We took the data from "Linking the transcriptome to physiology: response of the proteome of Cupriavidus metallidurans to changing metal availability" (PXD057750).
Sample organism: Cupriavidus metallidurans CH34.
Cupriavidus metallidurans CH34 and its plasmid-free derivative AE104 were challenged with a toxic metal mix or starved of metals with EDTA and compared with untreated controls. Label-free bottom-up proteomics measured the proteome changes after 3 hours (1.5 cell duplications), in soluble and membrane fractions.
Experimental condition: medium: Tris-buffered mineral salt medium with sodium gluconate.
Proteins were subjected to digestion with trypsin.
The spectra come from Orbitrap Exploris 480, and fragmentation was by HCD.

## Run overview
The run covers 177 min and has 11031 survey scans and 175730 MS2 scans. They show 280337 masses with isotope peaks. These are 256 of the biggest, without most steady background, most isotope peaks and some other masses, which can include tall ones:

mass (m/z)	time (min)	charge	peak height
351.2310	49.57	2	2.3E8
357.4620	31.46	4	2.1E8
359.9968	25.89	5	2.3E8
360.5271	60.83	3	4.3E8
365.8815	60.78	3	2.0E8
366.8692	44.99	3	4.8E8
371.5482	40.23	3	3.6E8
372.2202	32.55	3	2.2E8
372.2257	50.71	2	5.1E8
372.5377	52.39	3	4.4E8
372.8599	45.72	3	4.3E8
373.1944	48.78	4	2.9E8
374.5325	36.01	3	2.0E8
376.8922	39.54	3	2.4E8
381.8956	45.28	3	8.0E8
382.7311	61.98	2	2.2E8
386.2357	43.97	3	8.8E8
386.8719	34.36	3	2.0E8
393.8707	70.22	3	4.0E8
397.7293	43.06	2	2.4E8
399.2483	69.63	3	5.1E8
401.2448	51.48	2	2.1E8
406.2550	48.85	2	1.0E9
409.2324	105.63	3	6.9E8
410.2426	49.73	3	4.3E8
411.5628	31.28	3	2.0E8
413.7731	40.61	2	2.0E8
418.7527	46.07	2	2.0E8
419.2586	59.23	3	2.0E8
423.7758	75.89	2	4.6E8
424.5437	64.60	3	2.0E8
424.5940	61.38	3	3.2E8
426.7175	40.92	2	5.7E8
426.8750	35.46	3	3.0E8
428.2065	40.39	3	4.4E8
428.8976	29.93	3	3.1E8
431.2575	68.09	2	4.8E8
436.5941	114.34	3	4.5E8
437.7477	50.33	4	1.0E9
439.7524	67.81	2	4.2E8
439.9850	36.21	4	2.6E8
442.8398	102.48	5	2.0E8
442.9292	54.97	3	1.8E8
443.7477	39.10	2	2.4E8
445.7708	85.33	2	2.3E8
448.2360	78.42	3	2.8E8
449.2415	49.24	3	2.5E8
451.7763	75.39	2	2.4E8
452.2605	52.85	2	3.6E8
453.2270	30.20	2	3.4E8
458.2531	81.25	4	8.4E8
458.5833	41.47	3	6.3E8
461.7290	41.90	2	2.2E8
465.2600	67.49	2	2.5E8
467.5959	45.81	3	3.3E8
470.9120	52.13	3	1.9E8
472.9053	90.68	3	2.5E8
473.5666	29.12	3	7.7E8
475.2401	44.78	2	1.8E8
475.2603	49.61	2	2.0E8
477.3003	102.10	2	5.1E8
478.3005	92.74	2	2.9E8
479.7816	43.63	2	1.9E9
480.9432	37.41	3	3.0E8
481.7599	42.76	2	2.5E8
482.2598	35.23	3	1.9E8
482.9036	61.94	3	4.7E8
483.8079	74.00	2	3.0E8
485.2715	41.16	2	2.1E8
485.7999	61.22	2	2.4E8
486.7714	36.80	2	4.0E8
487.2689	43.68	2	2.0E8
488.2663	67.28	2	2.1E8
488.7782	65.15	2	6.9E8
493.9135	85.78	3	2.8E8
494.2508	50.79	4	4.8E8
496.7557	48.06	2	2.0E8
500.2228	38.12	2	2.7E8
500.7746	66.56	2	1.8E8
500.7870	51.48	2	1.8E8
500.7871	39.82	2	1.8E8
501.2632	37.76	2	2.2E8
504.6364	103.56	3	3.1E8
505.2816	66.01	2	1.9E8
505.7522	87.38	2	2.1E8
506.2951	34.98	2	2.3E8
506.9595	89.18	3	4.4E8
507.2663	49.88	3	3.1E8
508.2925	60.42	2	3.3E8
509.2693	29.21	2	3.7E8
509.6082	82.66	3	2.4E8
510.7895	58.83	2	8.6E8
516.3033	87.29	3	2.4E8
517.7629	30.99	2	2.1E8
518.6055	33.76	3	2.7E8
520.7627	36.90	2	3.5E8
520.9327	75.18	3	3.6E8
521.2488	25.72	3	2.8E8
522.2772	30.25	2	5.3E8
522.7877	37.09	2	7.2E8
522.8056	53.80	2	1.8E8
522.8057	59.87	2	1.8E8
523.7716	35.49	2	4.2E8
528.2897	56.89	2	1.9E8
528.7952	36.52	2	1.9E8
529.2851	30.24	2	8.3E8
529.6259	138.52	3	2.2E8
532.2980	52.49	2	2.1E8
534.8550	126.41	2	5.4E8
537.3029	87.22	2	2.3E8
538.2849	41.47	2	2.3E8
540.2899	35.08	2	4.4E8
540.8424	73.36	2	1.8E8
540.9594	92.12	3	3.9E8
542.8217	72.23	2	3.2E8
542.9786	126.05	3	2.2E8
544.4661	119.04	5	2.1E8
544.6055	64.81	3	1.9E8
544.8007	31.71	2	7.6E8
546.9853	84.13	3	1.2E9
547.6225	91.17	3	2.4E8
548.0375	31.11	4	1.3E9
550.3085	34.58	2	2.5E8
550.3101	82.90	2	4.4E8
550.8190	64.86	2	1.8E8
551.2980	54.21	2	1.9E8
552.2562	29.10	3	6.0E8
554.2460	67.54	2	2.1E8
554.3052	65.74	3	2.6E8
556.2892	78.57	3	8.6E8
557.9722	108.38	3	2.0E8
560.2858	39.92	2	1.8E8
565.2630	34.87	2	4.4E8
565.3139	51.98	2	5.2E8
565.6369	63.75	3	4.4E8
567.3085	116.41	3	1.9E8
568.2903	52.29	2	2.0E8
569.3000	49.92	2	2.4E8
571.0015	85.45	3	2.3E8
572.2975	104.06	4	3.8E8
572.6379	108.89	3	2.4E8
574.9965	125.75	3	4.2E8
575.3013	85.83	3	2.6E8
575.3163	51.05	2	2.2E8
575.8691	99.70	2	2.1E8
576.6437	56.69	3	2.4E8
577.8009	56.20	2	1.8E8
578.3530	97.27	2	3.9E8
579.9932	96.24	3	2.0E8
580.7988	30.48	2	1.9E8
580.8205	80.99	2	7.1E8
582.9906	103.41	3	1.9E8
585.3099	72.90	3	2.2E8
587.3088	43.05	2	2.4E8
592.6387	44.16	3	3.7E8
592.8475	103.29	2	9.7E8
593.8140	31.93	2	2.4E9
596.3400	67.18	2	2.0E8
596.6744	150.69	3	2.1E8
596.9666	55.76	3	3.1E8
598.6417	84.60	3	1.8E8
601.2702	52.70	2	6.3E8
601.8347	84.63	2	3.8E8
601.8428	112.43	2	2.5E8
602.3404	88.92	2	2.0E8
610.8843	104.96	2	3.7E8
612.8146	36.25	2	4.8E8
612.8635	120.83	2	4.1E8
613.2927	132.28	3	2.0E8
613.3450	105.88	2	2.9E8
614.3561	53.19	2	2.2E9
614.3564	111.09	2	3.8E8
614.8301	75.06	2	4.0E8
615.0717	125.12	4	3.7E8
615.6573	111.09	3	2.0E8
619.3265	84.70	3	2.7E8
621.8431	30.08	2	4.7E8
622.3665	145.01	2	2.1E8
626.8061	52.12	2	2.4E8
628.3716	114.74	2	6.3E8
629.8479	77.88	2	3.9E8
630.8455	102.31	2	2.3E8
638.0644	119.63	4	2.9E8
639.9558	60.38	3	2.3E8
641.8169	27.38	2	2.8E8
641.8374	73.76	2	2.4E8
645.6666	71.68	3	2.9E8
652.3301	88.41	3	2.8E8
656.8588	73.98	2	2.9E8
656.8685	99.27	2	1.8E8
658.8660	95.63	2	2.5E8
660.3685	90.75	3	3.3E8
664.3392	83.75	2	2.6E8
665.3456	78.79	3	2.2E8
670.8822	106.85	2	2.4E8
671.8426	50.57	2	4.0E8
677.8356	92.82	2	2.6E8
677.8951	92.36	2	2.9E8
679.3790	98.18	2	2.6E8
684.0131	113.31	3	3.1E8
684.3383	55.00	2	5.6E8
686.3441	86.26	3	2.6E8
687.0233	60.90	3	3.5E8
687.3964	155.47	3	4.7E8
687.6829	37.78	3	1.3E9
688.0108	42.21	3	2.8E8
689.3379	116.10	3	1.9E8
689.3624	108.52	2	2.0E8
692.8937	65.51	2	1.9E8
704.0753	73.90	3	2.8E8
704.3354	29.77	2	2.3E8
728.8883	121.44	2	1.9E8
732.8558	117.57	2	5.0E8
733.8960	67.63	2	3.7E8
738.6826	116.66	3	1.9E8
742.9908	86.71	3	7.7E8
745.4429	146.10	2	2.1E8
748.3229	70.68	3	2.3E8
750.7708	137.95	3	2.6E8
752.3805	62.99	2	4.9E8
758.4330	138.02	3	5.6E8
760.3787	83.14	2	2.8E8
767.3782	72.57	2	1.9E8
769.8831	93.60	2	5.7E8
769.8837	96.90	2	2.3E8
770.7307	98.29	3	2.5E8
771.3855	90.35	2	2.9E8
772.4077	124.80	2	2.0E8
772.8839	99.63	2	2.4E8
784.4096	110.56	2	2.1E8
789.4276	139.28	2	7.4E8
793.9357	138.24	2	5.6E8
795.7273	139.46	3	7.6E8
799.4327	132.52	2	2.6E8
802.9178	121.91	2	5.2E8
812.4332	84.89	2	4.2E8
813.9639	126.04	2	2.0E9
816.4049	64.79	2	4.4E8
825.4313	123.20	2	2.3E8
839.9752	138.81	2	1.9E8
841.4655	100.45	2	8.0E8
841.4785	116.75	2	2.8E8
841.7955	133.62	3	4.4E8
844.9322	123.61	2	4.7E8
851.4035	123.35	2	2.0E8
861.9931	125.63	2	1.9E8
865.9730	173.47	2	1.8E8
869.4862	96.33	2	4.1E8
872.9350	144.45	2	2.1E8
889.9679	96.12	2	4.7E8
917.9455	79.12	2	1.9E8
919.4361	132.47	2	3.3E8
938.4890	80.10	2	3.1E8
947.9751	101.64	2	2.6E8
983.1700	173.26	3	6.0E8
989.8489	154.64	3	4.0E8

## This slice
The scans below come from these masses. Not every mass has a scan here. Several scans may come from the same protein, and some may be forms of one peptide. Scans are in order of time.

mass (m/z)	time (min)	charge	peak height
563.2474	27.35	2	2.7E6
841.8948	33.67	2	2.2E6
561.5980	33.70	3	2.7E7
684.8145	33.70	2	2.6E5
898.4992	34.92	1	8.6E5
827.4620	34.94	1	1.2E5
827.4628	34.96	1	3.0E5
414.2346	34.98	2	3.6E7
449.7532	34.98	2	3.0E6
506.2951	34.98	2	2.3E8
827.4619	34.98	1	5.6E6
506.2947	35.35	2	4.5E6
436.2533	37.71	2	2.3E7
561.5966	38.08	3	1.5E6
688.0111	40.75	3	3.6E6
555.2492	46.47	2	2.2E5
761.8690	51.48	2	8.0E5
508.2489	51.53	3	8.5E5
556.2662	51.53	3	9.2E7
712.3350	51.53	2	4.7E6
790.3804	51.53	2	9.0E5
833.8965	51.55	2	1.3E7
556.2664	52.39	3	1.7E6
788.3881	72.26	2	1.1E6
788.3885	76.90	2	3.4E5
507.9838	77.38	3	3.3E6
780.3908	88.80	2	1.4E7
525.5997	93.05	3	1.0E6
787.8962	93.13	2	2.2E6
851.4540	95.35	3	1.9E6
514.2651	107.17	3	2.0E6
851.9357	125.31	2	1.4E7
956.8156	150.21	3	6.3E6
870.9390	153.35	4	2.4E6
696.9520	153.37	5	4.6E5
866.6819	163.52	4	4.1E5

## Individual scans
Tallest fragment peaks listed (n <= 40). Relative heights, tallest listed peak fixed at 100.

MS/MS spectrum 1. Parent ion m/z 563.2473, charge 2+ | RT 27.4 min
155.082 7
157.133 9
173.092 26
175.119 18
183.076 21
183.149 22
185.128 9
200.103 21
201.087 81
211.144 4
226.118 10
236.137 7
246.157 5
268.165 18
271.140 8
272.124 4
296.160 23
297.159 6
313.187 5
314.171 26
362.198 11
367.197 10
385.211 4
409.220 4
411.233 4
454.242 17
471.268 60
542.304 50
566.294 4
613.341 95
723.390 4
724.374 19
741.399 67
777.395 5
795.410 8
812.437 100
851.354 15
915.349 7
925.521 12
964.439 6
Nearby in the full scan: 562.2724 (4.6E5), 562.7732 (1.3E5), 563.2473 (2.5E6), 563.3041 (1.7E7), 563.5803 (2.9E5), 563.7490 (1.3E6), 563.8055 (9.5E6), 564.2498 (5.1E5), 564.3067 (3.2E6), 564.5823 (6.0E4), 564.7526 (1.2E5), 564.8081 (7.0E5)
Best match: PIEDM(ox)DAYR
How sure: 0.30
Lower-ranked matches: something else - 0.70
Peaks accounted for: {"y1": 175.12, "a2": 183.15, "b2": 211.14, "y3": 409.22, "y7-CH4SO": 851.35, "y7": 915.35, "y8-CH4SO": 964.44}

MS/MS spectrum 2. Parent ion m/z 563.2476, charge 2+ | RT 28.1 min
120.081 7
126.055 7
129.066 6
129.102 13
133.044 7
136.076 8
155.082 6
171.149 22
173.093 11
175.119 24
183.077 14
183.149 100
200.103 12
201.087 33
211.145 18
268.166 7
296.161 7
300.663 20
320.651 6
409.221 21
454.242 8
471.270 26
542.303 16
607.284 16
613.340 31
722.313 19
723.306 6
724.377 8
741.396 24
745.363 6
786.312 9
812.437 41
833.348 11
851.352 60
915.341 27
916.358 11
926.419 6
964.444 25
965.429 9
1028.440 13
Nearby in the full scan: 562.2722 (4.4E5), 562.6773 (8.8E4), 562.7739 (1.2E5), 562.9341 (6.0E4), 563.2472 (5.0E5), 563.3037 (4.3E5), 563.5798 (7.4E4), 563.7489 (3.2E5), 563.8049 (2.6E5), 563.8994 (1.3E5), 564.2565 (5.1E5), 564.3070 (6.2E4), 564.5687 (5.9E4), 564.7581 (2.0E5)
Best match: PIEDM(ox)DAYR
How sure: 0.80
Lower-ranked matches: something else - 0.20
Peaks accounted for: {"imm(Y)": 136.08, "y1": 175.12, "a2": 183.15, "b2": 211.15, "y3": 409.22, "y5-CH4SO": 607.28, "y6-CH4SO": 722.31, "y6": 786.31, "y7-CH4SO": 851.35, "y8-CH4SO": 964.44, "y8": 1028.44}

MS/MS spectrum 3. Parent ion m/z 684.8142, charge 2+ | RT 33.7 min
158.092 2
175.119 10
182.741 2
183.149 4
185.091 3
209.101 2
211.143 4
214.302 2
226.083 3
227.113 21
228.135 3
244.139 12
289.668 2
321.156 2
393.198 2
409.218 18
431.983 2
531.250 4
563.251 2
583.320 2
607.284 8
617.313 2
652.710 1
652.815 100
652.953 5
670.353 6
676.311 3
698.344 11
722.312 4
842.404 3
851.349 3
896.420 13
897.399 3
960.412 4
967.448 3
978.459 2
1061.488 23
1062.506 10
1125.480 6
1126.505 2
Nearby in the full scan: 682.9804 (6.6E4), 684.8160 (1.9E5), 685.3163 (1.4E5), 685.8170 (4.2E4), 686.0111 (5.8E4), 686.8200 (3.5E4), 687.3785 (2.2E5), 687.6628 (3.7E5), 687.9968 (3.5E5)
Best match: SRPIEDM(ox)DAYR
How sure: 0.99
Lower-ranked matches: -
Peaks accounted for: {"y1-NH3": 158.09, "y1": 175.12, "b2-NH3": 227.11, "b2": 244.14, "y2-NH3": 321.16, "y3": 409.22, "y9-CH4SO^2+": 531.25, "y9^2+": 563.25, "b5": 583.32, "y5-CH4SO": 607.28, "precursor-CH4SO^2+": 652.82, "a6": 670.35, "precursor-NH3^2+": 676.31, "b6": 698.34, "y6-CH4SO": 722.31, "y7-CH4SO": 851.35, "b8": 960.41, "b9-CH4SO": 967.45, "y9-CH4SO": 1061.49, "y9": 1125.48}

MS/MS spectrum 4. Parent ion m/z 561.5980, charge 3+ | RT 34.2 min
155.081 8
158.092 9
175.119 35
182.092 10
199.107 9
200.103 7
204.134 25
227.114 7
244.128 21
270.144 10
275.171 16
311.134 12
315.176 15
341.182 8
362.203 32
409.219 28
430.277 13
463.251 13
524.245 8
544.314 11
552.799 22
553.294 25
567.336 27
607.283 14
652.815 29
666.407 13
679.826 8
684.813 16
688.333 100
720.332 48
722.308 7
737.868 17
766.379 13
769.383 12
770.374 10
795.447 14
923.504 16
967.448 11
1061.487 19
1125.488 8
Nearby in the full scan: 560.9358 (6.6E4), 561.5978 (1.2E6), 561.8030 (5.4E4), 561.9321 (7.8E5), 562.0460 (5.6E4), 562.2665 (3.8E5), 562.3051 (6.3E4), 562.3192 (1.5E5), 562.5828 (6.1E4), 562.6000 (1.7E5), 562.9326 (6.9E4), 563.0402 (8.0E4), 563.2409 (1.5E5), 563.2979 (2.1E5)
Against scan 3, this peptide measures about 314.16 Da heavier. The two peak together, so the shorter may have broken off the longer in the ion source. The peaks in common include that scan's y1, y3 and y9. Moved by the same mass, divided by the ion's charge: scan 3's y9^2+ to 720.33 (y12^2+ here).
Best match: SGVASRPIEDM(ox)DAYR
How sure: 0.90
Lower-ranked matches: -
Peaks accounted for: {"y1-NH3": 158.09, "y1": 175.12, "b3": 244.13, "internal ASR": 315.18, "y3": 409.22, "y4": 524.25, "y5-CH4SO": 607.28, "y11-CH4SO^2+": 652.82, "y11^2+": 684.81, "y12-CH4SO^2+": 688.33, "y12^2+": 720.33, "y6-CH4SO": 722.31, "y9-CH4SO": 1061.49, "y9": 1125.49}

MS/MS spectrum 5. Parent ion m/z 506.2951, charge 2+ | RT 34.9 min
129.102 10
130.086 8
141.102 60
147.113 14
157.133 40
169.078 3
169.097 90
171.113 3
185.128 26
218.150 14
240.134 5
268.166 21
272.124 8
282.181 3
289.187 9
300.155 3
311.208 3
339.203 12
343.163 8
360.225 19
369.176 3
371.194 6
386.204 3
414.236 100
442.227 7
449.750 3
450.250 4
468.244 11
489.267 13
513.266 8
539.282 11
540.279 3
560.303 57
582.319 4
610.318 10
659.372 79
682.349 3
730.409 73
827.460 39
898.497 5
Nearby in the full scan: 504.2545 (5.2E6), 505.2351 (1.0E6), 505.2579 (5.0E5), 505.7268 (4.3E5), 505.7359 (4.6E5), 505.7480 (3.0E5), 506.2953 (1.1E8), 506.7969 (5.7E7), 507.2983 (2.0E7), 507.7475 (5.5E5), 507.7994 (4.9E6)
Best match: IAPAVAEAAAK
How sure: 0.99
Lower-ranked matches: -
Peaks accounted for: {"y1-H2O": 129.10, "y1-NH3": 130.09, "internal AP-CO": 141.10, "y1": 147.11, "a2": 157.13, "internal AP": 169.10, "internal AV": 171.11, "b2": 185.13, "y2": 218.15, "internal APA": 240.13, "internal PAV": 268.17, "internal AEA": 272.12, "b3": 282.18, "y3": 289.19, "internal VAE": 300.16, "internal APAV": 339.20, "internal AEAA": 343.16, "y4": 360.23, "internal AVAE": 371.19, "y9^2+": 414.24, "y10^2+": 449.75, "internal PAVAE": 468.24, "y5": 489.27, "internal PAVAEA": 539.28, "y6": 560.30, "y7": 659.37, "y8": 730.41, "y9": 827.46, "y10": 898.50}

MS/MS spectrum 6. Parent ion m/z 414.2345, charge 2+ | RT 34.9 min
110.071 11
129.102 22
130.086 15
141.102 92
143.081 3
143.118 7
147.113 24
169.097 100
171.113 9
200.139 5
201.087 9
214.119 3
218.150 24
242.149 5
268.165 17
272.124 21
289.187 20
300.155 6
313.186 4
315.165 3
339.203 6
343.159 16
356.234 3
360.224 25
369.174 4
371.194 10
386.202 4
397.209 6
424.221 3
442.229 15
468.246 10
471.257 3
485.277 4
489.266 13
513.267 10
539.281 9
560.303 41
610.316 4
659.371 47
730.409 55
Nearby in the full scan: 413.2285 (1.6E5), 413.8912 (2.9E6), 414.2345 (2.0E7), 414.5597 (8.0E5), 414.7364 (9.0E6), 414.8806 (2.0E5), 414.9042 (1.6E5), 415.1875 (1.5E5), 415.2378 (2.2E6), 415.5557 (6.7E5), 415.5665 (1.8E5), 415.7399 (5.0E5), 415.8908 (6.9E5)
Compared with scan 5, the neutral mass is about 184.12 Da lighter. The two peak together, so the shorter may have broken off the longer in the ion source. Shared peaks include that scan's y1, y2, y3, y4, y5, y6, y7 and y8.
Best match: PAVAEAAAK
How sure: 0.99
Lower-ranked matches: -
Peaks accounted for: {"y1-H2O": 129.10, "y1-NH3": 130.09, "a2": 141.10, "internal AA": 143.08, "internal AV-CO": 143.12, "y1": 147.11, "b2": 169.10, "internal AV": 171.11, "y2-H2O": 200.14, "internal AE": 201.09, "internal AAA": 214.12, "y2": 218.15, "internal AVA": 242.15, "b3": 268.17, "internal AEA": 272.12, "y3": 289.19, "internal VAE": 300.16, "b4": 339.20, "internal AEAA": 343.16, "y4": 360.22, "internal AVAE": 371.19, "b5": 468.25, "y5-H2O": 471.26, "y5": 489.27, "b6": 539.28, "y6": 560.30, "b7": 610.32, "y7": 659.37, "y8": 730.41}

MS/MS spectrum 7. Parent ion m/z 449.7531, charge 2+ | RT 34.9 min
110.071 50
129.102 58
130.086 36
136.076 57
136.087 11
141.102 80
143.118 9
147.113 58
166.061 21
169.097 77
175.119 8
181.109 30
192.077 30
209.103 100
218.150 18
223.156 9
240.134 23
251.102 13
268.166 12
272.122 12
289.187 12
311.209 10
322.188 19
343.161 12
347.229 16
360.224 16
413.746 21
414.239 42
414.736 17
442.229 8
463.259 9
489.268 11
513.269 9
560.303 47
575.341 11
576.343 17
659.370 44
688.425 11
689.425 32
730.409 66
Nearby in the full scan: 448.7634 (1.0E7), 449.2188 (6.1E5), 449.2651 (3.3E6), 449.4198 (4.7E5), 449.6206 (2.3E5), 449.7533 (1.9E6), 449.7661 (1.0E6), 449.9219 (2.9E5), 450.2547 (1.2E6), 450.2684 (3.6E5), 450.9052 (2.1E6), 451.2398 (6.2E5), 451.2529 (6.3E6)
Compared with scan 6, the neutral mass is about 71.04 Da heavier. The two peak together, so the shorter may have broken off the longer in the ion source. Shared peaks include that scan's y1, y2, y3, y4, y5, y6, y7 and y8. Shifted by that mass: scan 6's b2 to 240.13 (b3 here).
Best match: APAVAEAAAK
How sure: 0.99
Lower-ranked matches: -
Peaks accounted for: {"y1-H2O": 129.10, "y1-NH3": 130.09, "a2": 141.10, "y1": 147.11, "b2": 169.10, "y2": 218.15, "b3": 240.13, "internal PAV": 268.17, "internal AEA": 272.12, "y3": 289.19, "internal AEAA": 343.16, "y4": 360.22, "y9^2+": 414.24, "y5": 489.27, "y6": 560.30, "y7": 659.37, "y8": 730.41}

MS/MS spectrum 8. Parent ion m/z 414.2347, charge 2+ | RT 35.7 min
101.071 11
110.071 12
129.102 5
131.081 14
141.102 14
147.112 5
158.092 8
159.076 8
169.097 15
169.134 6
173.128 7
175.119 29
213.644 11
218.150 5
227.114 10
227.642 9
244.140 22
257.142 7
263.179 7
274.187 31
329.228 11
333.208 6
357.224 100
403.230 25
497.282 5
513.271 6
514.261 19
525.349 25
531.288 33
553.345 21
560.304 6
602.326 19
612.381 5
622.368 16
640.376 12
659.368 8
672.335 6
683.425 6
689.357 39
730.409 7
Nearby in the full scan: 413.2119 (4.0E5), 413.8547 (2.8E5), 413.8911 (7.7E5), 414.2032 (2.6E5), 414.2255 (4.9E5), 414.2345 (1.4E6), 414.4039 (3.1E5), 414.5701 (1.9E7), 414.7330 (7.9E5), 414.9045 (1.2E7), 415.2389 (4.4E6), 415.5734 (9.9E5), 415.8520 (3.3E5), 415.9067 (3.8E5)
The same precursor as scan 6. The peaks in common include that scan's b2, y1, y2, y6, y7 and y8.
Best match: PAVAEAAAK
How sure: 0.85
Lower-ranked matches: something else - 0.15
Peaks accounted for: {"y1-H2O": 129.10, "a2": 141.10, "y1": 147.11, "b2": 169.10, "y2": 218.15, "y6": 560.30, "y7": 659.37, "y8": 730.41}

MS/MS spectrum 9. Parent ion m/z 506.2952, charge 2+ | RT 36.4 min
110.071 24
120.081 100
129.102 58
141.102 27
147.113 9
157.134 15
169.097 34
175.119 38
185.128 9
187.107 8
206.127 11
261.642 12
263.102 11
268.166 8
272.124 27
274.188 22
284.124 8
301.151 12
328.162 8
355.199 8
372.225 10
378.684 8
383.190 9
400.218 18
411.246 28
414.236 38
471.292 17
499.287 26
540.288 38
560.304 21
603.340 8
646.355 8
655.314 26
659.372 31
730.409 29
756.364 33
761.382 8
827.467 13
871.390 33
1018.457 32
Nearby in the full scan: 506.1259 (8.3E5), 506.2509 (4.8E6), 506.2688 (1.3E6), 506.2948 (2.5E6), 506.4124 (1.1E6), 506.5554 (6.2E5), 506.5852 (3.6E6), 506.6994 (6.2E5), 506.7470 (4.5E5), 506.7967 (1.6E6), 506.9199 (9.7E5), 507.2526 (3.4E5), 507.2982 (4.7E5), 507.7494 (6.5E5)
Same precursor as scan 5, but 2 min later. The peaks in common include that scan's b2, y1, y6, y7, y8, y9 and y9^2+.
Best match: IAPAVAEAAAK
How sure: 0.99
Lower-ranked matches: -
Peaks accounted for: {"y1-H2O": 129.10, "y1": 147.11, "a2": 157.13, "b2": 185.13, "y9^2+": 414.24, "y6": 560.30, "y7": 659.37, "y8": 730.41, "y9": 827.47}

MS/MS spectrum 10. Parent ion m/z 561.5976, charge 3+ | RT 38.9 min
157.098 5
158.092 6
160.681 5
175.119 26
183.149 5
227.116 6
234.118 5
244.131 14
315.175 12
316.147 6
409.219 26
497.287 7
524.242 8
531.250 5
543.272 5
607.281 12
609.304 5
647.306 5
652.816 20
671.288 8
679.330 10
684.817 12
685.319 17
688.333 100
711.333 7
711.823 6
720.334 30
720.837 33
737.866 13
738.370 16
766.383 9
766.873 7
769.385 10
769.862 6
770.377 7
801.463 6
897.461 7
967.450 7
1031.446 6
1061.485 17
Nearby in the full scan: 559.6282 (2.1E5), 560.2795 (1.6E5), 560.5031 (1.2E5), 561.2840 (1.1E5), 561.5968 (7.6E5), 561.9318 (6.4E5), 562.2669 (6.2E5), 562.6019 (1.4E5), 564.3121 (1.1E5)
Same precursor as scan 4, but 5 min later. The peaks in common include that scan's b3, y1, y3, y4, y11^2+ and y12^2+.
Best match: SGVASRPIEDM(ox)DAYR
How sure: 0.99
Lower-ranked matches: -
Peaks accounted for: {"y1-NH3": 158.09, "y1": 175.12, "b3": 244.13, "y3": 409.22, "y4": 524.24, "y5-CH4SO": 607.28, "y11-CH4SO^2+": 652.82, "y5": 671.29, "y11^2+": 684.82, "y11^2+ 13C": 685.32, "y12-CH4SO^2+": 688.33, "y12-H2O^2+": 711.33, "y12-NH3^2+": 711.82, "y12^2+": 720.33, "y12^2+ 13C": 720.84, "y13-CH4SO^2+": 737.87, "y13-CH4SO^2+ 13C": 738.37, "y13^2+": 769.86, "b9": 897.46, "y9-CH4SO": 1061.49}

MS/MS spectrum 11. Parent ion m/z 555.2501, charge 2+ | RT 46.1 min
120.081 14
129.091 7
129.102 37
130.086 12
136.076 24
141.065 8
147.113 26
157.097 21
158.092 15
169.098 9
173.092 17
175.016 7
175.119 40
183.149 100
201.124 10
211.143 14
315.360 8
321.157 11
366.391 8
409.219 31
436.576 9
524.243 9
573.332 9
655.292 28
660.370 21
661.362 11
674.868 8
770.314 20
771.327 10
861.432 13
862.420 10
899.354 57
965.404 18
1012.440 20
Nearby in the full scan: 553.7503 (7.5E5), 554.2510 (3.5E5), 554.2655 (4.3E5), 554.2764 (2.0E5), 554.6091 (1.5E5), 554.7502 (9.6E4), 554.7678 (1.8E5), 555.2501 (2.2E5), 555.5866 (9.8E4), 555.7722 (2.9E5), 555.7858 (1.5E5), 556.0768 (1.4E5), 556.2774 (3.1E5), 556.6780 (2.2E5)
Against scan 10, this peptide measures about 573.29 Da lighter. Recurring here: that scan's y1, y3 and y4.
Best match: PIEDMDAYR
How sure: 0.99
Lower-ranked matches: -
Peaks accounted for: {"imm(Y)": 136.08, "y1-NH3": 158.09, "y1": 175.12, "a2": 183.15, "b2": 211.14, "y2-NH3": 321.16, "y3": 409.22, "y4": 524.24, "y5": 655.29, "y6": 770.31, "y7": 899.35, "y8": 1012.44}

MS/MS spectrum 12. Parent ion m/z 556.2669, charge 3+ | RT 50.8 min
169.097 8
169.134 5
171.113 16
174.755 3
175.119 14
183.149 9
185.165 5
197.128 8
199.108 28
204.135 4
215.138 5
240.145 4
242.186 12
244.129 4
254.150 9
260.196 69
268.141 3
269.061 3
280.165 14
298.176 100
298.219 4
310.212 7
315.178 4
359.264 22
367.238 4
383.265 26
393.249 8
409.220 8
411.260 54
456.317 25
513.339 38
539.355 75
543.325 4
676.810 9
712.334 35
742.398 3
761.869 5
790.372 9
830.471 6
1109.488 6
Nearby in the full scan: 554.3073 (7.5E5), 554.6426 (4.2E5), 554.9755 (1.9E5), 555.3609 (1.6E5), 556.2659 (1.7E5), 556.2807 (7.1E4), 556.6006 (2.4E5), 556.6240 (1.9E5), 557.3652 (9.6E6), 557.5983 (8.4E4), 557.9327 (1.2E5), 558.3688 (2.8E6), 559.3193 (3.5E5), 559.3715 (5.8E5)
Compared with scan 10, the neutral mass is about 15.99 Da lighter. The peaks in common include scan 10's b3, y1 and y3. Shifted by that mass, divided by the ion's charge: that scan's y11^2+ to 676.81, y12^2+ to 712.33, y13^2+ to 761.87.
Best match: SGVASRPIEDMDAYR
How sure: 0.90
Lower-ranked matches: -
Peaks accounted for: {"y1": 175.12, "b3": 244.13, "y3": 409.22, "y11^2+": 676.81, "y12^2+": 712.33, "y13^2+": 761.87, "y14^2+": 790.37, "y9": 1109.49}

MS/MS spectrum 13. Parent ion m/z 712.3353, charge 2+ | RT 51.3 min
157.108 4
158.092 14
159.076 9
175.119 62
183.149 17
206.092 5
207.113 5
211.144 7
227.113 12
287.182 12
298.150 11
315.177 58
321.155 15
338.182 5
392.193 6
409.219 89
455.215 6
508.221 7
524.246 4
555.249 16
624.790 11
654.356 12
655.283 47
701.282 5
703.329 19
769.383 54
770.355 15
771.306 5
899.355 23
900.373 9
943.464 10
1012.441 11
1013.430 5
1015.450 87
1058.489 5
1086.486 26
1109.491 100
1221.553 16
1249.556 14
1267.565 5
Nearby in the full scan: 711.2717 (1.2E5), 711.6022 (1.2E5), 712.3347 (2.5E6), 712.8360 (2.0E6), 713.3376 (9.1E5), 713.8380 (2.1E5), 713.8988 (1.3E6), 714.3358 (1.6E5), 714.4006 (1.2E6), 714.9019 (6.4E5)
Compared with scan 12, this peptide measures about 243.12 Da lighter. The two peak together, so the shorter may have broken off the longer in the ion source. The peaks in common include scan 12's y1, y3 and y9. Moved by the same mass, divided by the ion's charge: that scan's y11^2+ to 555.25 (y9^2+ here).
Best match: ASRPIEDMDAYR
How sure: 0.99
Lower-ranked matches: -
Peaks accounted for: {"y1-H2O": 157.11, "y1-NH3": 158.09, "b2": 159.08, "y1": 175.12, "internal PI-CO": 183.15, "internal PI": 211.14, "a3": 287.18, "b3-NH3": 298.15, "b3": 315.18, "y2-NH3": 321.16, "y2": 338.18, "y3-NH3": 392.19, "y3": 409.22, "internal PIED": 455.22, "y4": 524.25, "y9^2+": 555.25, "y10-NH3^2+": 624.79, "b6": 654.36, "y5": 655.28, "internal PIEDMD": 701.28, "precursor-H2O^2+": 703.33, "b7": 769.38, "y7": 899.36, "y8": 1012.44, "b9": 1015.45, "a10": 1058.49, "b10": 1086.49, "y9": 1109.49, "a11": 1221.55, "b11": 1249.56}

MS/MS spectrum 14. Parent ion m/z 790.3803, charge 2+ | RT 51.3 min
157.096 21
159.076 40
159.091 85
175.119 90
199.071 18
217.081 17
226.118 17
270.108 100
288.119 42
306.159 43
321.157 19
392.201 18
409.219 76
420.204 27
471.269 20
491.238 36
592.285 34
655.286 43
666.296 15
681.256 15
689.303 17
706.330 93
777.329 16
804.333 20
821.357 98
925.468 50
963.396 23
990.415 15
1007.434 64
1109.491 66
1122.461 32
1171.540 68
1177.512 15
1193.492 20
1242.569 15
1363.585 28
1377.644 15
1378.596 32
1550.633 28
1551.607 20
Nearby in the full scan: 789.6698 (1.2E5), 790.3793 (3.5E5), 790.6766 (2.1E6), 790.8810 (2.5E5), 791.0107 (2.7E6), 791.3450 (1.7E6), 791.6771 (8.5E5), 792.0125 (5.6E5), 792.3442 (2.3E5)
Relative to scan 12, the neutral mass is about 87.03 Da lighter. The two peak together, so the shorter may have broken off the longer in the ion source. The peaks in common include scan 12's y1, y3 and y9. Moved by the same mass: that scan's b3 to 157.10 (b2 here).
Best match: GVASRPIEDMDAYR
How sure: 0.90
Lower-ranked matches: -
Peaks accounted for: {"b2": 157.10, "y1": 175.12, "y2-NH3": 321.16, "y3": 409.22, "b5": 471.27, "y5": 655.29, "b9": 925.47, "y9": 1109.49, "b11": 1171.54, "b12": 1242.57}

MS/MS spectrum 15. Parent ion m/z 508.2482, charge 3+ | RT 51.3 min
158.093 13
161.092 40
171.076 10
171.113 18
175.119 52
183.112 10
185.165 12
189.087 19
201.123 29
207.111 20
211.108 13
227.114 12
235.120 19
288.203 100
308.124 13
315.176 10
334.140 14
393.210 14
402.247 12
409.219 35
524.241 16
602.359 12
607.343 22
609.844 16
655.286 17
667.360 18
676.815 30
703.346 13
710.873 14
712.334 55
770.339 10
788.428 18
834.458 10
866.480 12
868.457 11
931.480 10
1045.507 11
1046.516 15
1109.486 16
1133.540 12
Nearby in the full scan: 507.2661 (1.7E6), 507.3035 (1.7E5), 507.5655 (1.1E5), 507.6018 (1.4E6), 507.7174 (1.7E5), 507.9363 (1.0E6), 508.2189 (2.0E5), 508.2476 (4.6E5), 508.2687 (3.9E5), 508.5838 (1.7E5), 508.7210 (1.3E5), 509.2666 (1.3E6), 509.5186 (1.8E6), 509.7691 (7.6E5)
Compared with scan 14, the neutral mass is about 57.02 Da lighter. The two peak together, so the shorter may have broken off the longer in the ion source. Shared peaks include scan 14's y1, y3, y5 and y9. Shifted by that mass: that scan's b9 to 868.46 (b8 here).
Best match: VASRPIEDMDAYR
How sure: 0.99
Lower-ranked matches: -
Peaks accounted for: {"y1-NH3": 158.09, "b2": 171.11, "y1": 175.12, "internal ASR": 315.18, "y3": 409.22, "y4": 524.24, "y5": 655.29, "y11^2+": 676.82, "y12^2+": 712.33, "b8": 868.46, "y9": 1109.49}

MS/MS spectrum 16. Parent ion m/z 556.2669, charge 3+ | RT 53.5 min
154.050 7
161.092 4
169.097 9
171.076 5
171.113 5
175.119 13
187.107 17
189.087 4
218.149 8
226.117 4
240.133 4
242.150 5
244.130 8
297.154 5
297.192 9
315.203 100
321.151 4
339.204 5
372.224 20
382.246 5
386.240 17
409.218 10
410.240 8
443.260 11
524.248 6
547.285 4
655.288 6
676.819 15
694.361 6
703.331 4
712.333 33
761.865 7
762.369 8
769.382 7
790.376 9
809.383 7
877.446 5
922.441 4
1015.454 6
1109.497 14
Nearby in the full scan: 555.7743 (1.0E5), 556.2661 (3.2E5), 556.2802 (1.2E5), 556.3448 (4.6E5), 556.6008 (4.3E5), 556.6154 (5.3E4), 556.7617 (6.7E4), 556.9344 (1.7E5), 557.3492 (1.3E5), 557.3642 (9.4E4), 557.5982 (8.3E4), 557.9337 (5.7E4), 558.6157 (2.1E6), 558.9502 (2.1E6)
The same precursor as scan 12, but 3 min later. The peaks in common include that scan's b3, y1, y3, y9, y11^2+, y12^2+, y13^2+ and y14^2+.
Best match: SGVASRPIEDMDAYR
How sure: 0.99
Lower-ranked matches: -
Peaks accounted for: {"y1": 175.12, "b3-H2O": 226.12, "b3": 244.13, "b4-H2O": 297.15, "y2-NH3": 321.15, "y3": 409.22, "y4": 524.25, "y5": 655.29, "y11^2+": 676.82, "y12-H2O^2+": 703.33, "y12^2+": 712.33, "y13^2+": 761.87, "y13^2+ 13C": 762.37, "y14^2+": 790.38, "y9": 1109.50}

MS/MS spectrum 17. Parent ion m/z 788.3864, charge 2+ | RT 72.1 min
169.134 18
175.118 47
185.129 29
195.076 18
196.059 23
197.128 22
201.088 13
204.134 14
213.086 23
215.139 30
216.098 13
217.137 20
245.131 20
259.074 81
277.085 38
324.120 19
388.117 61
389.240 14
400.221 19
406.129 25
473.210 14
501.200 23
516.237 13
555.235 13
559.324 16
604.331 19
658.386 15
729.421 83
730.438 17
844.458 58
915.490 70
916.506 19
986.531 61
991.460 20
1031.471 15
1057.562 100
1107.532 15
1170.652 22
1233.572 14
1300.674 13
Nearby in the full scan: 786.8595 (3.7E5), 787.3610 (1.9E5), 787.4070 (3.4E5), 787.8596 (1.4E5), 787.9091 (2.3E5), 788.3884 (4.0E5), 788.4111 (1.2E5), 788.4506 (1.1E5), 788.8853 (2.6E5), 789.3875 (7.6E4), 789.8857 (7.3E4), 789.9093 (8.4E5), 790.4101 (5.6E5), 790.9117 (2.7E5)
Best match: EM(ox)EIAAAN(deam)AVAELAR
How sure: 0.99
Lower-ranked matches: -
Peaks accounted for: {"y1": 175.12, "internal IA": 185.13, "internal AE": 201.09, "b2-CH4SO": 213.09, "b2-H2O": 259.07, "b2": 277.09, "b3-H2O": 388.12, "b3": 406.13, "b4-H2O": 501.20, "y5": 559.32, "y6": 658.39, "y7": 729.42, "y8": 844.46, "y9": 915.49, "y10": 986.53, "y11": 1057.56, "y12": 1170.65}

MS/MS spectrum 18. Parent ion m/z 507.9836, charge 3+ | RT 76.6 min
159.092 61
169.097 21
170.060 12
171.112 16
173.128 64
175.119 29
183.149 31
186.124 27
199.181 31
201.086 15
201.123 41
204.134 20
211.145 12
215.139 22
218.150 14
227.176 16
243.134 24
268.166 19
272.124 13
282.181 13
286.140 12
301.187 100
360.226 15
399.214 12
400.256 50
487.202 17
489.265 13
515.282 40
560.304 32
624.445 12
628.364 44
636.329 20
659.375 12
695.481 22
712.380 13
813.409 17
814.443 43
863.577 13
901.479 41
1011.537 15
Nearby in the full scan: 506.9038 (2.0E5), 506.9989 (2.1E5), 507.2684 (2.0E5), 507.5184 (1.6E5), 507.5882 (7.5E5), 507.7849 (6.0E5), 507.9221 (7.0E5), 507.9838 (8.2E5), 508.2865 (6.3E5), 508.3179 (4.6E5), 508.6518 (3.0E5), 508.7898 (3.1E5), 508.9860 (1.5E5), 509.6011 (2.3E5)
Relative to scan 9, this peptide measures about 510.35 Da heavier. The peaks in common include scan 9's y6 and y7. Moved by the same mass: that scan's b2 to 695.48 (b6 here).
Best match: LIVK(cam)IAPAVAEAAAK
How sure: 0.65
Lower-ranked matches: (cam)-LIVKIAPAVAEAAAK - 0.05; something else - 0.30
Peaks accounted for under the best match: {"a2": 199.18, "y2-NH3": 201.12, "y2": 218.15, "b2": 227.18, "internal PAV": 268.17, "internal AEA": 272.12, "internal IAP": 282.18, "y4": 360.23, "y5": 489.27, "y6": 560.30, "b5": 624.45, "y7": 659.38, "b6": 695.48, "b8": 863.58}

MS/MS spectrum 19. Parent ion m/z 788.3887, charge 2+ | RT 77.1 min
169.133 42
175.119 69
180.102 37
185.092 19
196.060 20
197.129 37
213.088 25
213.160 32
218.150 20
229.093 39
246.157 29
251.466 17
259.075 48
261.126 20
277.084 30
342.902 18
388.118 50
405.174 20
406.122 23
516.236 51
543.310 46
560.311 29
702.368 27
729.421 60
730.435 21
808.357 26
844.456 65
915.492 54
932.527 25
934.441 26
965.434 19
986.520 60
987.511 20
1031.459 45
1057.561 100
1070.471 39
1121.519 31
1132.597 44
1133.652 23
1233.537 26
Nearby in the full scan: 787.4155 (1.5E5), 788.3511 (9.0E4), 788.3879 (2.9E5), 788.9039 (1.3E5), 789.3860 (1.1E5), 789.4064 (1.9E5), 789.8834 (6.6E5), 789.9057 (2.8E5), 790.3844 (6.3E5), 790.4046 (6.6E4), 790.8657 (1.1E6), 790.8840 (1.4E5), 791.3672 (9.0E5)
The same precursor as scan 17, but 5 min later. The peaks in common include that scan's b2, b3, y1, y7, y8, y9, y10 and y11.
Best match: EM(ox)EIAAAN(deam)AVAELAR
How sure: 0.98
Lower-ranked matches: -
Peaks accounted for: {"y1": 175.12, "b2-CH4SO": 213.09, "y2": 246.16, "b2-H2O": 259.08, "b2": 277.08, "b3-H2O": 388.12, "b3": 406.12, "y7": 729.42, "y8": 844.46, "y9": 915.49, "y10": 986.52, "y11": 1057.56, "b11-H2O": 1070.47}

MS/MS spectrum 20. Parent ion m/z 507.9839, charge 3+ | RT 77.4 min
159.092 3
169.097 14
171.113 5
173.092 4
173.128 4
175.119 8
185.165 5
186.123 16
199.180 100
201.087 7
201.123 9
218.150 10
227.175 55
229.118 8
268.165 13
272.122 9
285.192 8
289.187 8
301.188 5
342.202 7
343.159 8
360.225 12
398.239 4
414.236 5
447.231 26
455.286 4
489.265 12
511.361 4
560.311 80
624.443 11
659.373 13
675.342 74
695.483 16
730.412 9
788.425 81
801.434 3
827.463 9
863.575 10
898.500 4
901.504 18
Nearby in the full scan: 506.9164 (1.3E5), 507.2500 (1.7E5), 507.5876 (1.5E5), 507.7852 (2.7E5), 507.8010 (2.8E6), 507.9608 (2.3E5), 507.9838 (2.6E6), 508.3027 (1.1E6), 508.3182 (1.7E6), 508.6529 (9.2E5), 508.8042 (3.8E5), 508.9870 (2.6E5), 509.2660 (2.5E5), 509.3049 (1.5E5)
Compared with scan 9, this peptide measures about 510.35 Da heavier. Recurring here: that scan's y6, y7, y8, y9 and y9^2+. Moved by the same mass: scan 9's b2 to 695.48 (b6 here).
Best match: LIVK(cam)IAPAVAEAAAK
How sure: 0.65
Lower-ranked matches: (cam)-LIVKIAPAVAEAAAK - 0.05; something else - 0.30
Peaks accounted for under the best match: {"internal AP": 169.10, "internal AV": 171.11, "internal AE-CO": 173.09, "a2": 199.18, "internal AE": 201.09, "y2-NH3": 201.12, "y2": 218.15, "b2": 227.18, "internal PAV": 268.17, "internal AEA": 272.12, "internal VK(cam)": 285.19, "y3": 289.19, "internal AEAA": 343.16, "y4": 360.23, "y9^2+": 414.24, "y5": 489.27, "b4": 511.36, "y6": 560.31, "b5": 624.44, "y7": 659.37, "b6": 695.48, "y8": 730.41, "y9": 827.46, "b8": 863.58, "y10": 898.50}

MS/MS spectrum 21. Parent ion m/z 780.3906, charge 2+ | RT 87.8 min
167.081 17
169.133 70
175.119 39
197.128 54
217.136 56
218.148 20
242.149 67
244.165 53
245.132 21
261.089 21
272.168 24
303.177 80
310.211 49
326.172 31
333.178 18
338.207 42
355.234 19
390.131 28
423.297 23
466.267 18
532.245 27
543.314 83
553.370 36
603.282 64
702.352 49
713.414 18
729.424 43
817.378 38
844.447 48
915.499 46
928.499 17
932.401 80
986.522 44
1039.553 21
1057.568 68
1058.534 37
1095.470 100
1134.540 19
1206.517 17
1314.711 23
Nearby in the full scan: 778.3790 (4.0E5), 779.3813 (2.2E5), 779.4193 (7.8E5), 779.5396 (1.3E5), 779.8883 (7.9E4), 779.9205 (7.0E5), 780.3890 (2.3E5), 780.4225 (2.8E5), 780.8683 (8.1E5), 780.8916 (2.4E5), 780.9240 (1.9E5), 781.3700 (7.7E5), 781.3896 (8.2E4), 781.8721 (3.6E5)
Relative to scan 17, this peptide measures about 15.99 Da lighter. The peaks in common include that scan's y1, y7, y8, y9, y10 and y11. Moved by the same mass: scan 17's b2 to 261.09, b3 to 390.13.
Best match: EMEIAAAN(deam)AVAELAR
How sure: 0.98
Lower-ranked matches: -
Peaks accounted for: {"y1": 175.12, "internal AVA": 242.15, "b2": 261.09, "b3": 390.13, "y7": 729.42, "y8": 844.45, "y9": 915.50, "y10": 986.52, "y11-H2O": 1039.55, "y11": 1057.57}

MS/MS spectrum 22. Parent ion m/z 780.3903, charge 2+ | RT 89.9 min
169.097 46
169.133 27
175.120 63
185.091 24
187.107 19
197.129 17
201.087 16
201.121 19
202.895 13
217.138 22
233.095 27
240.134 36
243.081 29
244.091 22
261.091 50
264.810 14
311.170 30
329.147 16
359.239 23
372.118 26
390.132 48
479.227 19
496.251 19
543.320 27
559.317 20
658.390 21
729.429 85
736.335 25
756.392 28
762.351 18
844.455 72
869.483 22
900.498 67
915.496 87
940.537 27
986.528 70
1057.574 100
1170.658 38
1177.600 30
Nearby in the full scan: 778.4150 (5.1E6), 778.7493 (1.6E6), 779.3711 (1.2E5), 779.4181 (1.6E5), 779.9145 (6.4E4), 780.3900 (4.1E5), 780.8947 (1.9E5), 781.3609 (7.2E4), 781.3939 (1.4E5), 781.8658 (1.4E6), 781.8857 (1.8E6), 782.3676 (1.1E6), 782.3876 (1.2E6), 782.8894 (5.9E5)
The same precursor as scan 21, but 2 min later. Shared peaks include scan 21's b2, b3, y1, y7, y8, y9, y10 and y11.
Best match: EMEIAAAN(deam)AVAELAR
How sure: 0.99
Lower-ranked matches: -
Peaks accounted for: {"y1": 175.12, "internal AE": 201.09, "a2": 233.10, "b2-H2O": 243.08, "b2": 261.09, "internal AAAN(deam)": 329.15, "y3": 359.24, "b3-H2O": 372.12, "b3": 390.13, "y5": 559.32, "y6": 658.39, "y7": 729.43, "y8": 844.46, "y9": 915.50, "y10": 986.53, "y11": 1057.57, "y12": 1170.66}

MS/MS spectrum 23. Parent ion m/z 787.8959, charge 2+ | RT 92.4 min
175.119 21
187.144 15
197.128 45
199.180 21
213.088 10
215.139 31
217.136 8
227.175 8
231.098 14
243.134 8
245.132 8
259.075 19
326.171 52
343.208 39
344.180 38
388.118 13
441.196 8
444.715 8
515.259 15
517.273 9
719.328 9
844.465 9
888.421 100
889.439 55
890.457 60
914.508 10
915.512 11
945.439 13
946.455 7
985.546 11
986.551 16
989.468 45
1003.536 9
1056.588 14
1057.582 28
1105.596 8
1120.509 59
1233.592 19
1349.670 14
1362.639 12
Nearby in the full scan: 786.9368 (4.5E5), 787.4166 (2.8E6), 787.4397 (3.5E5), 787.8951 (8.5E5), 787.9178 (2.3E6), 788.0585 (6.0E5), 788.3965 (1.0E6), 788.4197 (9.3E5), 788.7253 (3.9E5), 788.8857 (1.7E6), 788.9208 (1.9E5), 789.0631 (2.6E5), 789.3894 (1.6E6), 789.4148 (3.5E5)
Against scan 17, the neutral mass is about 0.98 Da lighter. The peaks in common include scan 17's y1. Moved by the same mass: scan 17's y9 to 914.51, y10 to 985.55, y11 to 1056.59.
Best match: EM(ox)EIAAANAVAELAR
How sure: 0.90
Lower-ranked matches: -
Peaks accounted for: {"y1": 175.12, "b2-CH4SO": 213.09, "b2-H2O": 259.08, "b3-H2O": 388.12, "y9": 914.51, "y9 13C": 915.51, "y10": 985.55, "y11": 1056.59}

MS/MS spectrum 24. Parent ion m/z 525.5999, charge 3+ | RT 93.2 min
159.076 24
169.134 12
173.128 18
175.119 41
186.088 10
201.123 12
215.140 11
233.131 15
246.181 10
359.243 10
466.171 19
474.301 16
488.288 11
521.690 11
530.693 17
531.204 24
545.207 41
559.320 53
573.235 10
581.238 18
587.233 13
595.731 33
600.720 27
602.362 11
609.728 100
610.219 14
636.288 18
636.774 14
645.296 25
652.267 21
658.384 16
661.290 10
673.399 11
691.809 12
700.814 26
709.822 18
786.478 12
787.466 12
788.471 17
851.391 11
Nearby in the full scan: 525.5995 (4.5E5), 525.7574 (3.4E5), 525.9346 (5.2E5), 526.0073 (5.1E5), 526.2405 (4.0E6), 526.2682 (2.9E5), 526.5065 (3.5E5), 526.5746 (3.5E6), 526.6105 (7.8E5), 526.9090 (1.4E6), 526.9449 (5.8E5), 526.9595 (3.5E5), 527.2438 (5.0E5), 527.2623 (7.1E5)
Compared with scan 17, the neutral mass is about 0.98 Da lighter. Shared peaks include scan 17's y1, y5 and y6.
Best match: EM(ox)EIAAANAVAELAR
How sure: 0.90
Lower-ranked matches: -
Peaks accounted for: {"y1": 175.12, "y3": 359.24, "y4": 488.29, "y5": 559.32, "y6": 658.38, "b6": 661.29}

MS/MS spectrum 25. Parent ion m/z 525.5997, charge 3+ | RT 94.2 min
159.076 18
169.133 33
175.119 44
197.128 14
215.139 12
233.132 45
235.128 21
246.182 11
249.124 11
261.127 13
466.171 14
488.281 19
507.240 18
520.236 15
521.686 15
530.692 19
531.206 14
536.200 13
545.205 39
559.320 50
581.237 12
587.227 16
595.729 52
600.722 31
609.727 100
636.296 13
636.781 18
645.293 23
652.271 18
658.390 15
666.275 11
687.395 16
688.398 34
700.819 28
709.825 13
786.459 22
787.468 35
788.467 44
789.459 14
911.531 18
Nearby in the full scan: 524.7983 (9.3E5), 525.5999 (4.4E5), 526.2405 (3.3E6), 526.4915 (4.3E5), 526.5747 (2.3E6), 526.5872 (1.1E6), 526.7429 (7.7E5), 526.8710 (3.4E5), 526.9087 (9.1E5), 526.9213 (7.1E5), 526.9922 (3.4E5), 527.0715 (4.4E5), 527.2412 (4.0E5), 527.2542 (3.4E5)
The same precursor as scan 24. Recurring here: scan 24's y1, y4, y5 and y6.
Best match: EM(ox)EIAAANAVAELAR
How sure: 0.90
Lower-ranked matches: -
Peaks accounted for: {"y1": 175.12, "y4": 488.28, "y5": 559.32, "y6": 658.39}

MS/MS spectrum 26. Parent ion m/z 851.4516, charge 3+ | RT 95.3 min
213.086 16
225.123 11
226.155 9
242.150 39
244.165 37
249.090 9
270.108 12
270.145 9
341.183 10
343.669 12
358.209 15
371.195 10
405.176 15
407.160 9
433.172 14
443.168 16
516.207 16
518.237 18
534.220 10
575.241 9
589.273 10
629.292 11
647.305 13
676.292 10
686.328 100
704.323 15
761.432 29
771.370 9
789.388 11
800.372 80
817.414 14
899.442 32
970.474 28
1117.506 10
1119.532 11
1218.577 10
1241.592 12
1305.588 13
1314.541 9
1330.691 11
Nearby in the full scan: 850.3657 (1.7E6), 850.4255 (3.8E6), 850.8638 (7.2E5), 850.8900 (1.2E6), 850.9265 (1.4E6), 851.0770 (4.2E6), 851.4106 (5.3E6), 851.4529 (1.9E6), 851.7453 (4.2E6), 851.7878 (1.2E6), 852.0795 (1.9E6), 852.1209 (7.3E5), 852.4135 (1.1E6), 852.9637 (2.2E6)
Best match: LQLQQFVYHSGTLM(ox)KPIYAAAR picked at isotope +1
How sure: 0.30
Lower-ranked matches: LQLQ(deam)QFVYHSGTLM(ox)KPIYAAAR - 0.15; LQLQQ(deam)FVYHSGTLM(ox)KPIYAAAR - 0.10; something else - 0.45
Peaks accounted for under the best match: {"b2-NH3": 225.12, "b2": 242.15, "y7": 761.43}

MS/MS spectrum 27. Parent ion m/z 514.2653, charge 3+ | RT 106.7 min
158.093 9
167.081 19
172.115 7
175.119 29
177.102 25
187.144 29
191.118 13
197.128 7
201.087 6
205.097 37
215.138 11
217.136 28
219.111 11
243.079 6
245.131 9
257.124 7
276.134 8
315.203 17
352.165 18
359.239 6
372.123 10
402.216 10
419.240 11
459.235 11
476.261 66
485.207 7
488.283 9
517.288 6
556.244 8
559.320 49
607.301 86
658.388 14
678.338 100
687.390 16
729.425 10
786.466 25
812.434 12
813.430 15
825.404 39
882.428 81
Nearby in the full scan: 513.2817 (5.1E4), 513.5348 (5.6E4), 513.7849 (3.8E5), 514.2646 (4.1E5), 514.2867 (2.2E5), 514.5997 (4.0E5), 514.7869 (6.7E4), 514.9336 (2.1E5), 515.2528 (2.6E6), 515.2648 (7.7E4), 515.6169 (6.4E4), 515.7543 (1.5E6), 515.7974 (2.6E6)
Compared with scan 22, the neutral mass is about 18.99 Da lighter. The peaks in common include that scan's y1, y3, y5, y6 and y7.
Best match: (pyro)-EMEIAAANAVAELAR
How sure: 0.70
Lower-ranked matches: something else - 0.30
Peaks accounted for: {"y1-NH3": 158.09, "y1": 175.12, "b2": 243.08, "y3": 359.24, "b3": 372.12, "b4": 485.21, "y4": 488.28, "b5": 556.24, "y5": 559.32, "y6": 658.39, "y7": 729.43}

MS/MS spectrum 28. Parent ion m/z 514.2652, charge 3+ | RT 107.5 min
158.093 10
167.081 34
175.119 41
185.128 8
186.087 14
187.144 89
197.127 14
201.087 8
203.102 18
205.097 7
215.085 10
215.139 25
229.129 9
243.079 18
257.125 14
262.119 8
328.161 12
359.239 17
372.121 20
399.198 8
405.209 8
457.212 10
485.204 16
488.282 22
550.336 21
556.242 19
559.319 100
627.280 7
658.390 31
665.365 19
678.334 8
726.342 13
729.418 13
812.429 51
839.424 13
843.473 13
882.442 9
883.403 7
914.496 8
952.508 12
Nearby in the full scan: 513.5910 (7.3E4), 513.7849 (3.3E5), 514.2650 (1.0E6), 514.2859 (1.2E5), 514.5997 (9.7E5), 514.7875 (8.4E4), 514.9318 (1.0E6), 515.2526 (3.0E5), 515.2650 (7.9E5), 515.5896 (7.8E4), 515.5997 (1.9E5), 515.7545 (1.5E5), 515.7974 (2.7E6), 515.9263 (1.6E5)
Compared with scan 22, the neutral mass is about 18.99 Da lighter. The peaks in common include that scan's y1, y3, y5, y6 and y7.
Best match: (pyro)-EMEIAAANAVAELAR
How sure: 0.75
Lower-ranked matches: something else - 0.25
Peaks accounted for: {"y1-NH3": 158.09, "y1": 175.12, "internal IA": 185.13, "internal AN": 186.09, "internal AE": 201.09, "a2": 215.09, "y2-NH3": 229.13, "b2": 243.08, "internal AAN": 257.13, "internal AAAN": 328.16, "y3": 359.24, "b3": 372.12, "a4": 457.21, "b4": 485.20, "y4": 488.28, "b5": 556.24, "y5": 559.32, "b6": 627.28, "y6": 658.39, "y7": 729.42, "y8": 843.47, "b9": 883.40, "y9": 914.50}

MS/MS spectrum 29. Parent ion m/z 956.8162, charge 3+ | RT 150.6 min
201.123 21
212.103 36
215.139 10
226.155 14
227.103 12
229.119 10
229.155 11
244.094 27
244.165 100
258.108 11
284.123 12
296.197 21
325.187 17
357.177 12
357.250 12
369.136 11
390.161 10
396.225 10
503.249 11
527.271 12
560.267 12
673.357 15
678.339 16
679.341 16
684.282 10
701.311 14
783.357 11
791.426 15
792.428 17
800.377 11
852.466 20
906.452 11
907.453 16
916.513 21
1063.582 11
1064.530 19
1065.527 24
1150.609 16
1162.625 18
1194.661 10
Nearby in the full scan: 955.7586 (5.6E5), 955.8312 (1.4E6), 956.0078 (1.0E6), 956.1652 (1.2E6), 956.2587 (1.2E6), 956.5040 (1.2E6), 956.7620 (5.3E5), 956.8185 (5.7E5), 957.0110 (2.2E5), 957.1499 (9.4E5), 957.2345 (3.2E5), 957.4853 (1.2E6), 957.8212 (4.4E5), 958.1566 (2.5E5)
Best match: QEQSDIVASAYGIQDLSFGPEYLIPK
How sure: 0.90
Lower-ranked matches: -
Peaks accounted for: {"y2-H2O": 226.16, "y2": 244.17, "b2": 258.11, "internal GPE": 284.12, "internal IQD": 357.18, "y3": 357.25, "b3-NH3": 369.14, "internal PEYL": 503.25, "b6-NH3": 684.28, "b6": 701.31, "b7-NH3": 783.36, "b7": 800.38, "y8": 916.51, "y9": 1063.58, "y10": 1150.61}

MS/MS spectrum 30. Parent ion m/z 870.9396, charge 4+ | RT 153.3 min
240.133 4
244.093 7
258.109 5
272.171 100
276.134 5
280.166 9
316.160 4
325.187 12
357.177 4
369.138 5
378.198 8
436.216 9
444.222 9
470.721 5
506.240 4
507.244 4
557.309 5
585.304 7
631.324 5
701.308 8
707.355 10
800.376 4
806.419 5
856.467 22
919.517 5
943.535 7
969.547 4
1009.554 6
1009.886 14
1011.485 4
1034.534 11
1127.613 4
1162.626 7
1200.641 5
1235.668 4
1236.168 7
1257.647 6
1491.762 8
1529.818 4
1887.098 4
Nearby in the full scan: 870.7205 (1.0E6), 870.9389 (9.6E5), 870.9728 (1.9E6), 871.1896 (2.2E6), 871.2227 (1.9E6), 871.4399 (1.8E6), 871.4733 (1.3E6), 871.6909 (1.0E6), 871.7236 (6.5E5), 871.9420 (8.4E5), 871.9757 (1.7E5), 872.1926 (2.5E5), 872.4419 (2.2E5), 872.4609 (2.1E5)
Relative to scan 29, this peptide measures about 612.30 Da heavier. The peaks in common include that scan's b2, b6 and b7. Moved by the same mass: that scan's y2 to 856.47 (y7 here), y3 to 969.55 (y8 here).
Best match: QEQSDIVASAYGIQDLSFGPEYLIPKPFDPR
How sure: 0.60
Lower-ranked matches: something else - 0.40
Peaks accounted for: {"internal QD": 244.09, "b2": 258.11, "y2": 272.17, "y5^2+": 316.16, "internal IQD": 357.18, "b3-NH3": 369.14, "internal PKPFD": 585.30, "y5": 631.32, "b6": 701.31, "b7": 800.38, "y7": 856.47, "y8": 969.55, "b10-H2O": 1011.49}

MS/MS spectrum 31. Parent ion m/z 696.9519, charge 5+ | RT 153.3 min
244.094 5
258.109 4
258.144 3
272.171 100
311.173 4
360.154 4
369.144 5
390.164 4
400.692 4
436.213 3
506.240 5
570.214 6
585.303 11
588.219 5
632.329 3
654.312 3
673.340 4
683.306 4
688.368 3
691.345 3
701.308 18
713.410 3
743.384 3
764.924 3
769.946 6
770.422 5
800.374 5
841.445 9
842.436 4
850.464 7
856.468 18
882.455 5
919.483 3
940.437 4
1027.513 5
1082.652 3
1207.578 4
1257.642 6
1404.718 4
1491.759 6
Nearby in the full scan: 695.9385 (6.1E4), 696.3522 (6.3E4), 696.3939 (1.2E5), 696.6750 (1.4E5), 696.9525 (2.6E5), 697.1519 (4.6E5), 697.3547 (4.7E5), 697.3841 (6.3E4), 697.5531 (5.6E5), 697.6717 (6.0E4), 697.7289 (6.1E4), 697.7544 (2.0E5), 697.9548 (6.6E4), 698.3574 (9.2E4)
Compared with scan 29, the neutral mass is about 612.30 Da heavier. Shared peaks include that scan's b2, b6 and b7. Shifted by that mass: that scan's y2 to 856.47 (y7 here).
Best match: QEQSDIVASAYGIQDLSFGPEYLIPKPFDPR
How sure: 0.90
Lower-ranked matches: -
Peaks accounted for: {"internal QD": 244.09, "b2": 258.11, "internal VAS": 258.14, "y2": 272.17, "internal PFD": 360.15, "b3-NH3": 369.14, "internal PEY": 390.16, "b5-H2O": 570.21, "internal PKPFD": 585.30, "b5": 588.22, "b6-H2O": 683.31, "b6": 701.31, "y13^2+": 764.92, "b7": 800.37, "y7": 856.47, "b9-H2O": 940.44, "y9": 1082.65}

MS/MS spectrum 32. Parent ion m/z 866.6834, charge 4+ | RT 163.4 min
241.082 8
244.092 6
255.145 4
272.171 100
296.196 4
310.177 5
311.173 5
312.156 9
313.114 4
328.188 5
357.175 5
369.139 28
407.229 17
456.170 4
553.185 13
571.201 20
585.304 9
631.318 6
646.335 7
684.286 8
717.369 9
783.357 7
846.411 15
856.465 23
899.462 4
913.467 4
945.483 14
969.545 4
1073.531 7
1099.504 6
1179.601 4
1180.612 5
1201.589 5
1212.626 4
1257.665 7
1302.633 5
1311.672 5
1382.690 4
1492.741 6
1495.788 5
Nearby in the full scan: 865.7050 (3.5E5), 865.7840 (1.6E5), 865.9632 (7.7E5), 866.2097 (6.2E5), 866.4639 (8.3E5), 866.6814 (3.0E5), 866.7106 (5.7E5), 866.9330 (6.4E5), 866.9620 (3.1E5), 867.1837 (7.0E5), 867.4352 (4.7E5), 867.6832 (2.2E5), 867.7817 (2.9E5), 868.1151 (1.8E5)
Relative to scan 31, this peptide measures about 17.02 Da lighter. Recurring here: scan 31's y2 and y7. Moved by the same mass: that scan's b2 to 241.08, b5 to 571.20, b6 to 684.29, b7 to 783.36.
Best match: (pyro)-QEQSDIVASAYGIQDLSFGPEYLIPKPFDPR
How sure: 0.90
Lower-ranked matches: -
Peaks accounted for: {"b2": 241.08, "internal QD": 244.09, "y2-NH3": 255.15, "y2": 272.17, "internal DIV": 328.19, "internal IQD": 357.18, "b3": 369.14, "b4": 456.17, "b5-H2O": 553.19, "b5": 571.20, "internal PKPFD": 585.30, "y5": 631.32, "b6": 684.29, "b7": 783.36, "y7": 856.47, "y8": 969.55, "y27-H2O^2+": 1495.79}

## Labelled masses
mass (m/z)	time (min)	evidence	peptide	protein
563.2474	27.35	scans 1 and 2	PIEDM(ox)DAYR (uncertain)	maeB1, if the peptide is right
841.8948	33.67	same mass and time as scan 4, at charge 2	SGVASRPIEDM(ox)DAYR	maeB1
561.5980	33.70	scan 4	SGVASRPIEDM(ox)DAYR	maeB1
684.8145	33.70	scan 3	SRPIEDM(ox)DAYR	maeB1
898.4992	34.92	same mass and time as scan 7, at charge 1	APAVAEAAAK	maeB1
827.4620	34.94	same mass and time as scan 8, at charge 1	PAVAEAAAK	maeB1
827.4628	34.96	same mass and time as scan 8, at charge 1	PAVAEAAAK	maeB1
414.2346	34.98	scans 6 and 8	PAVAEAAAK	maeB1
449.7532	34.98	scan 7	APAVAEAAAK	maeB1
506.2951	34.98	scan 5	IAPAVAEAAAK	maeB1
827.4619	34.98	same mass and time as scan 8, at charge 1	PAVAEAAAK	maeB1
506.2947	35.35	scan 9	IAPAVAEAAAK	maeB1
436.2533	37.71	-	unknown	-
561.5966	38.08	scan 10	SGVASRPIEDM(ox)DAYR	maeB1
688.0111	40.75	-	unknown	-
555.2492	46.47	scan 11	PIEDMDAYR	maeB1
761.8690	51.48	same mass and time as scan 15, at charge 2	VASRPIEDMDAYR	maeB1
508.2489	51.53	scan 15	VASRPIEDMDAYR	maeB1
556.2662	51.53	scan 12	SGVASRPIEDMDAYR	maeB1
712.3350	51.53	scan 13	ASRPIEDMDAYR	maeB1
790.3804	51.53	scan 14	GVASRPIEDMDAYR	maeB1
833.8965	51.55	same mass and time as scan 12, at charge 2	SGVASRPIEDMDAYR	maeB1
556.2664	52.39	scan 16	SGVASRPIEDMDAYR	maeB1
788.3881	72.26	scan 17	EM(ox)EIAAAN(deam)AVAELAR	maeB1
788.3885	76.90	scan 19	EM(ox)EIAAAN(deam)AVAELAR	maeB1
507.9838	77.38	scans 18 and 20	LIVK(cam)IAPAVAEAAAK (uncertain)	maeB1, if the peptide is right
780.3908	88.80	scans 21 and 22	EMEIAAAN(deam)AVAELAR	maeB1
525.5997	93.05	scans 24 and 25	EM(ox)EIAAANAVAELAR	maeB1
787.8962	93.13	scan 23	EM(ox)EIAAANAVAELAR	maeB1
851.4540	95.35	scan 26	LQLQQFVYHSGTLM(ox)KPIYAAAR picked at isotope +1 (only a guess)	maeB1, if the peptide is right
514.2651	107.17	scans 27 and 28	(pyro)-EMEIAAANAVAELAR (uncertain)	maeB1, if the peptide is right
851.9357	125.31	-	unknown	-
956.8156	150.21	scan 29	QEQSDIVASAYGIQDLSFGPEYLIPK	maeB1
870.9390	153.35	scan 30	QEQSDIVASAYGIQDLSFGPEYLIPKPFDPR (uncertain)	maeB1, if the peptide is right
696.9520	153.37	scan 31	QEQSDIVASAYGIQDLSFGPEYLIPKPFDPR	maeB1
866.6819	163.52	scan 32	(pyro)-QEQSDIVASAYGIQDLSFGPEYLIPKPFDPR	maeB1

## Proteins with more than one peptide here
- Scans 3, 4, 5, 6, 7, 8, 9, 10, 11, 12, 13, 14, 15, 16, 17, 19, 21, 22, 23, 24, 25, 29, 31 and 32: 12 peptides of Fused malic enzyme oxidoreductase phosphotransacetylase (maeB1, Q1LIV8). These scans cover residues 444-489 and 494-519 of its 861 residues. Scans 1, 2, 18, 20, 26, 27, 28 and 30 may belong here too.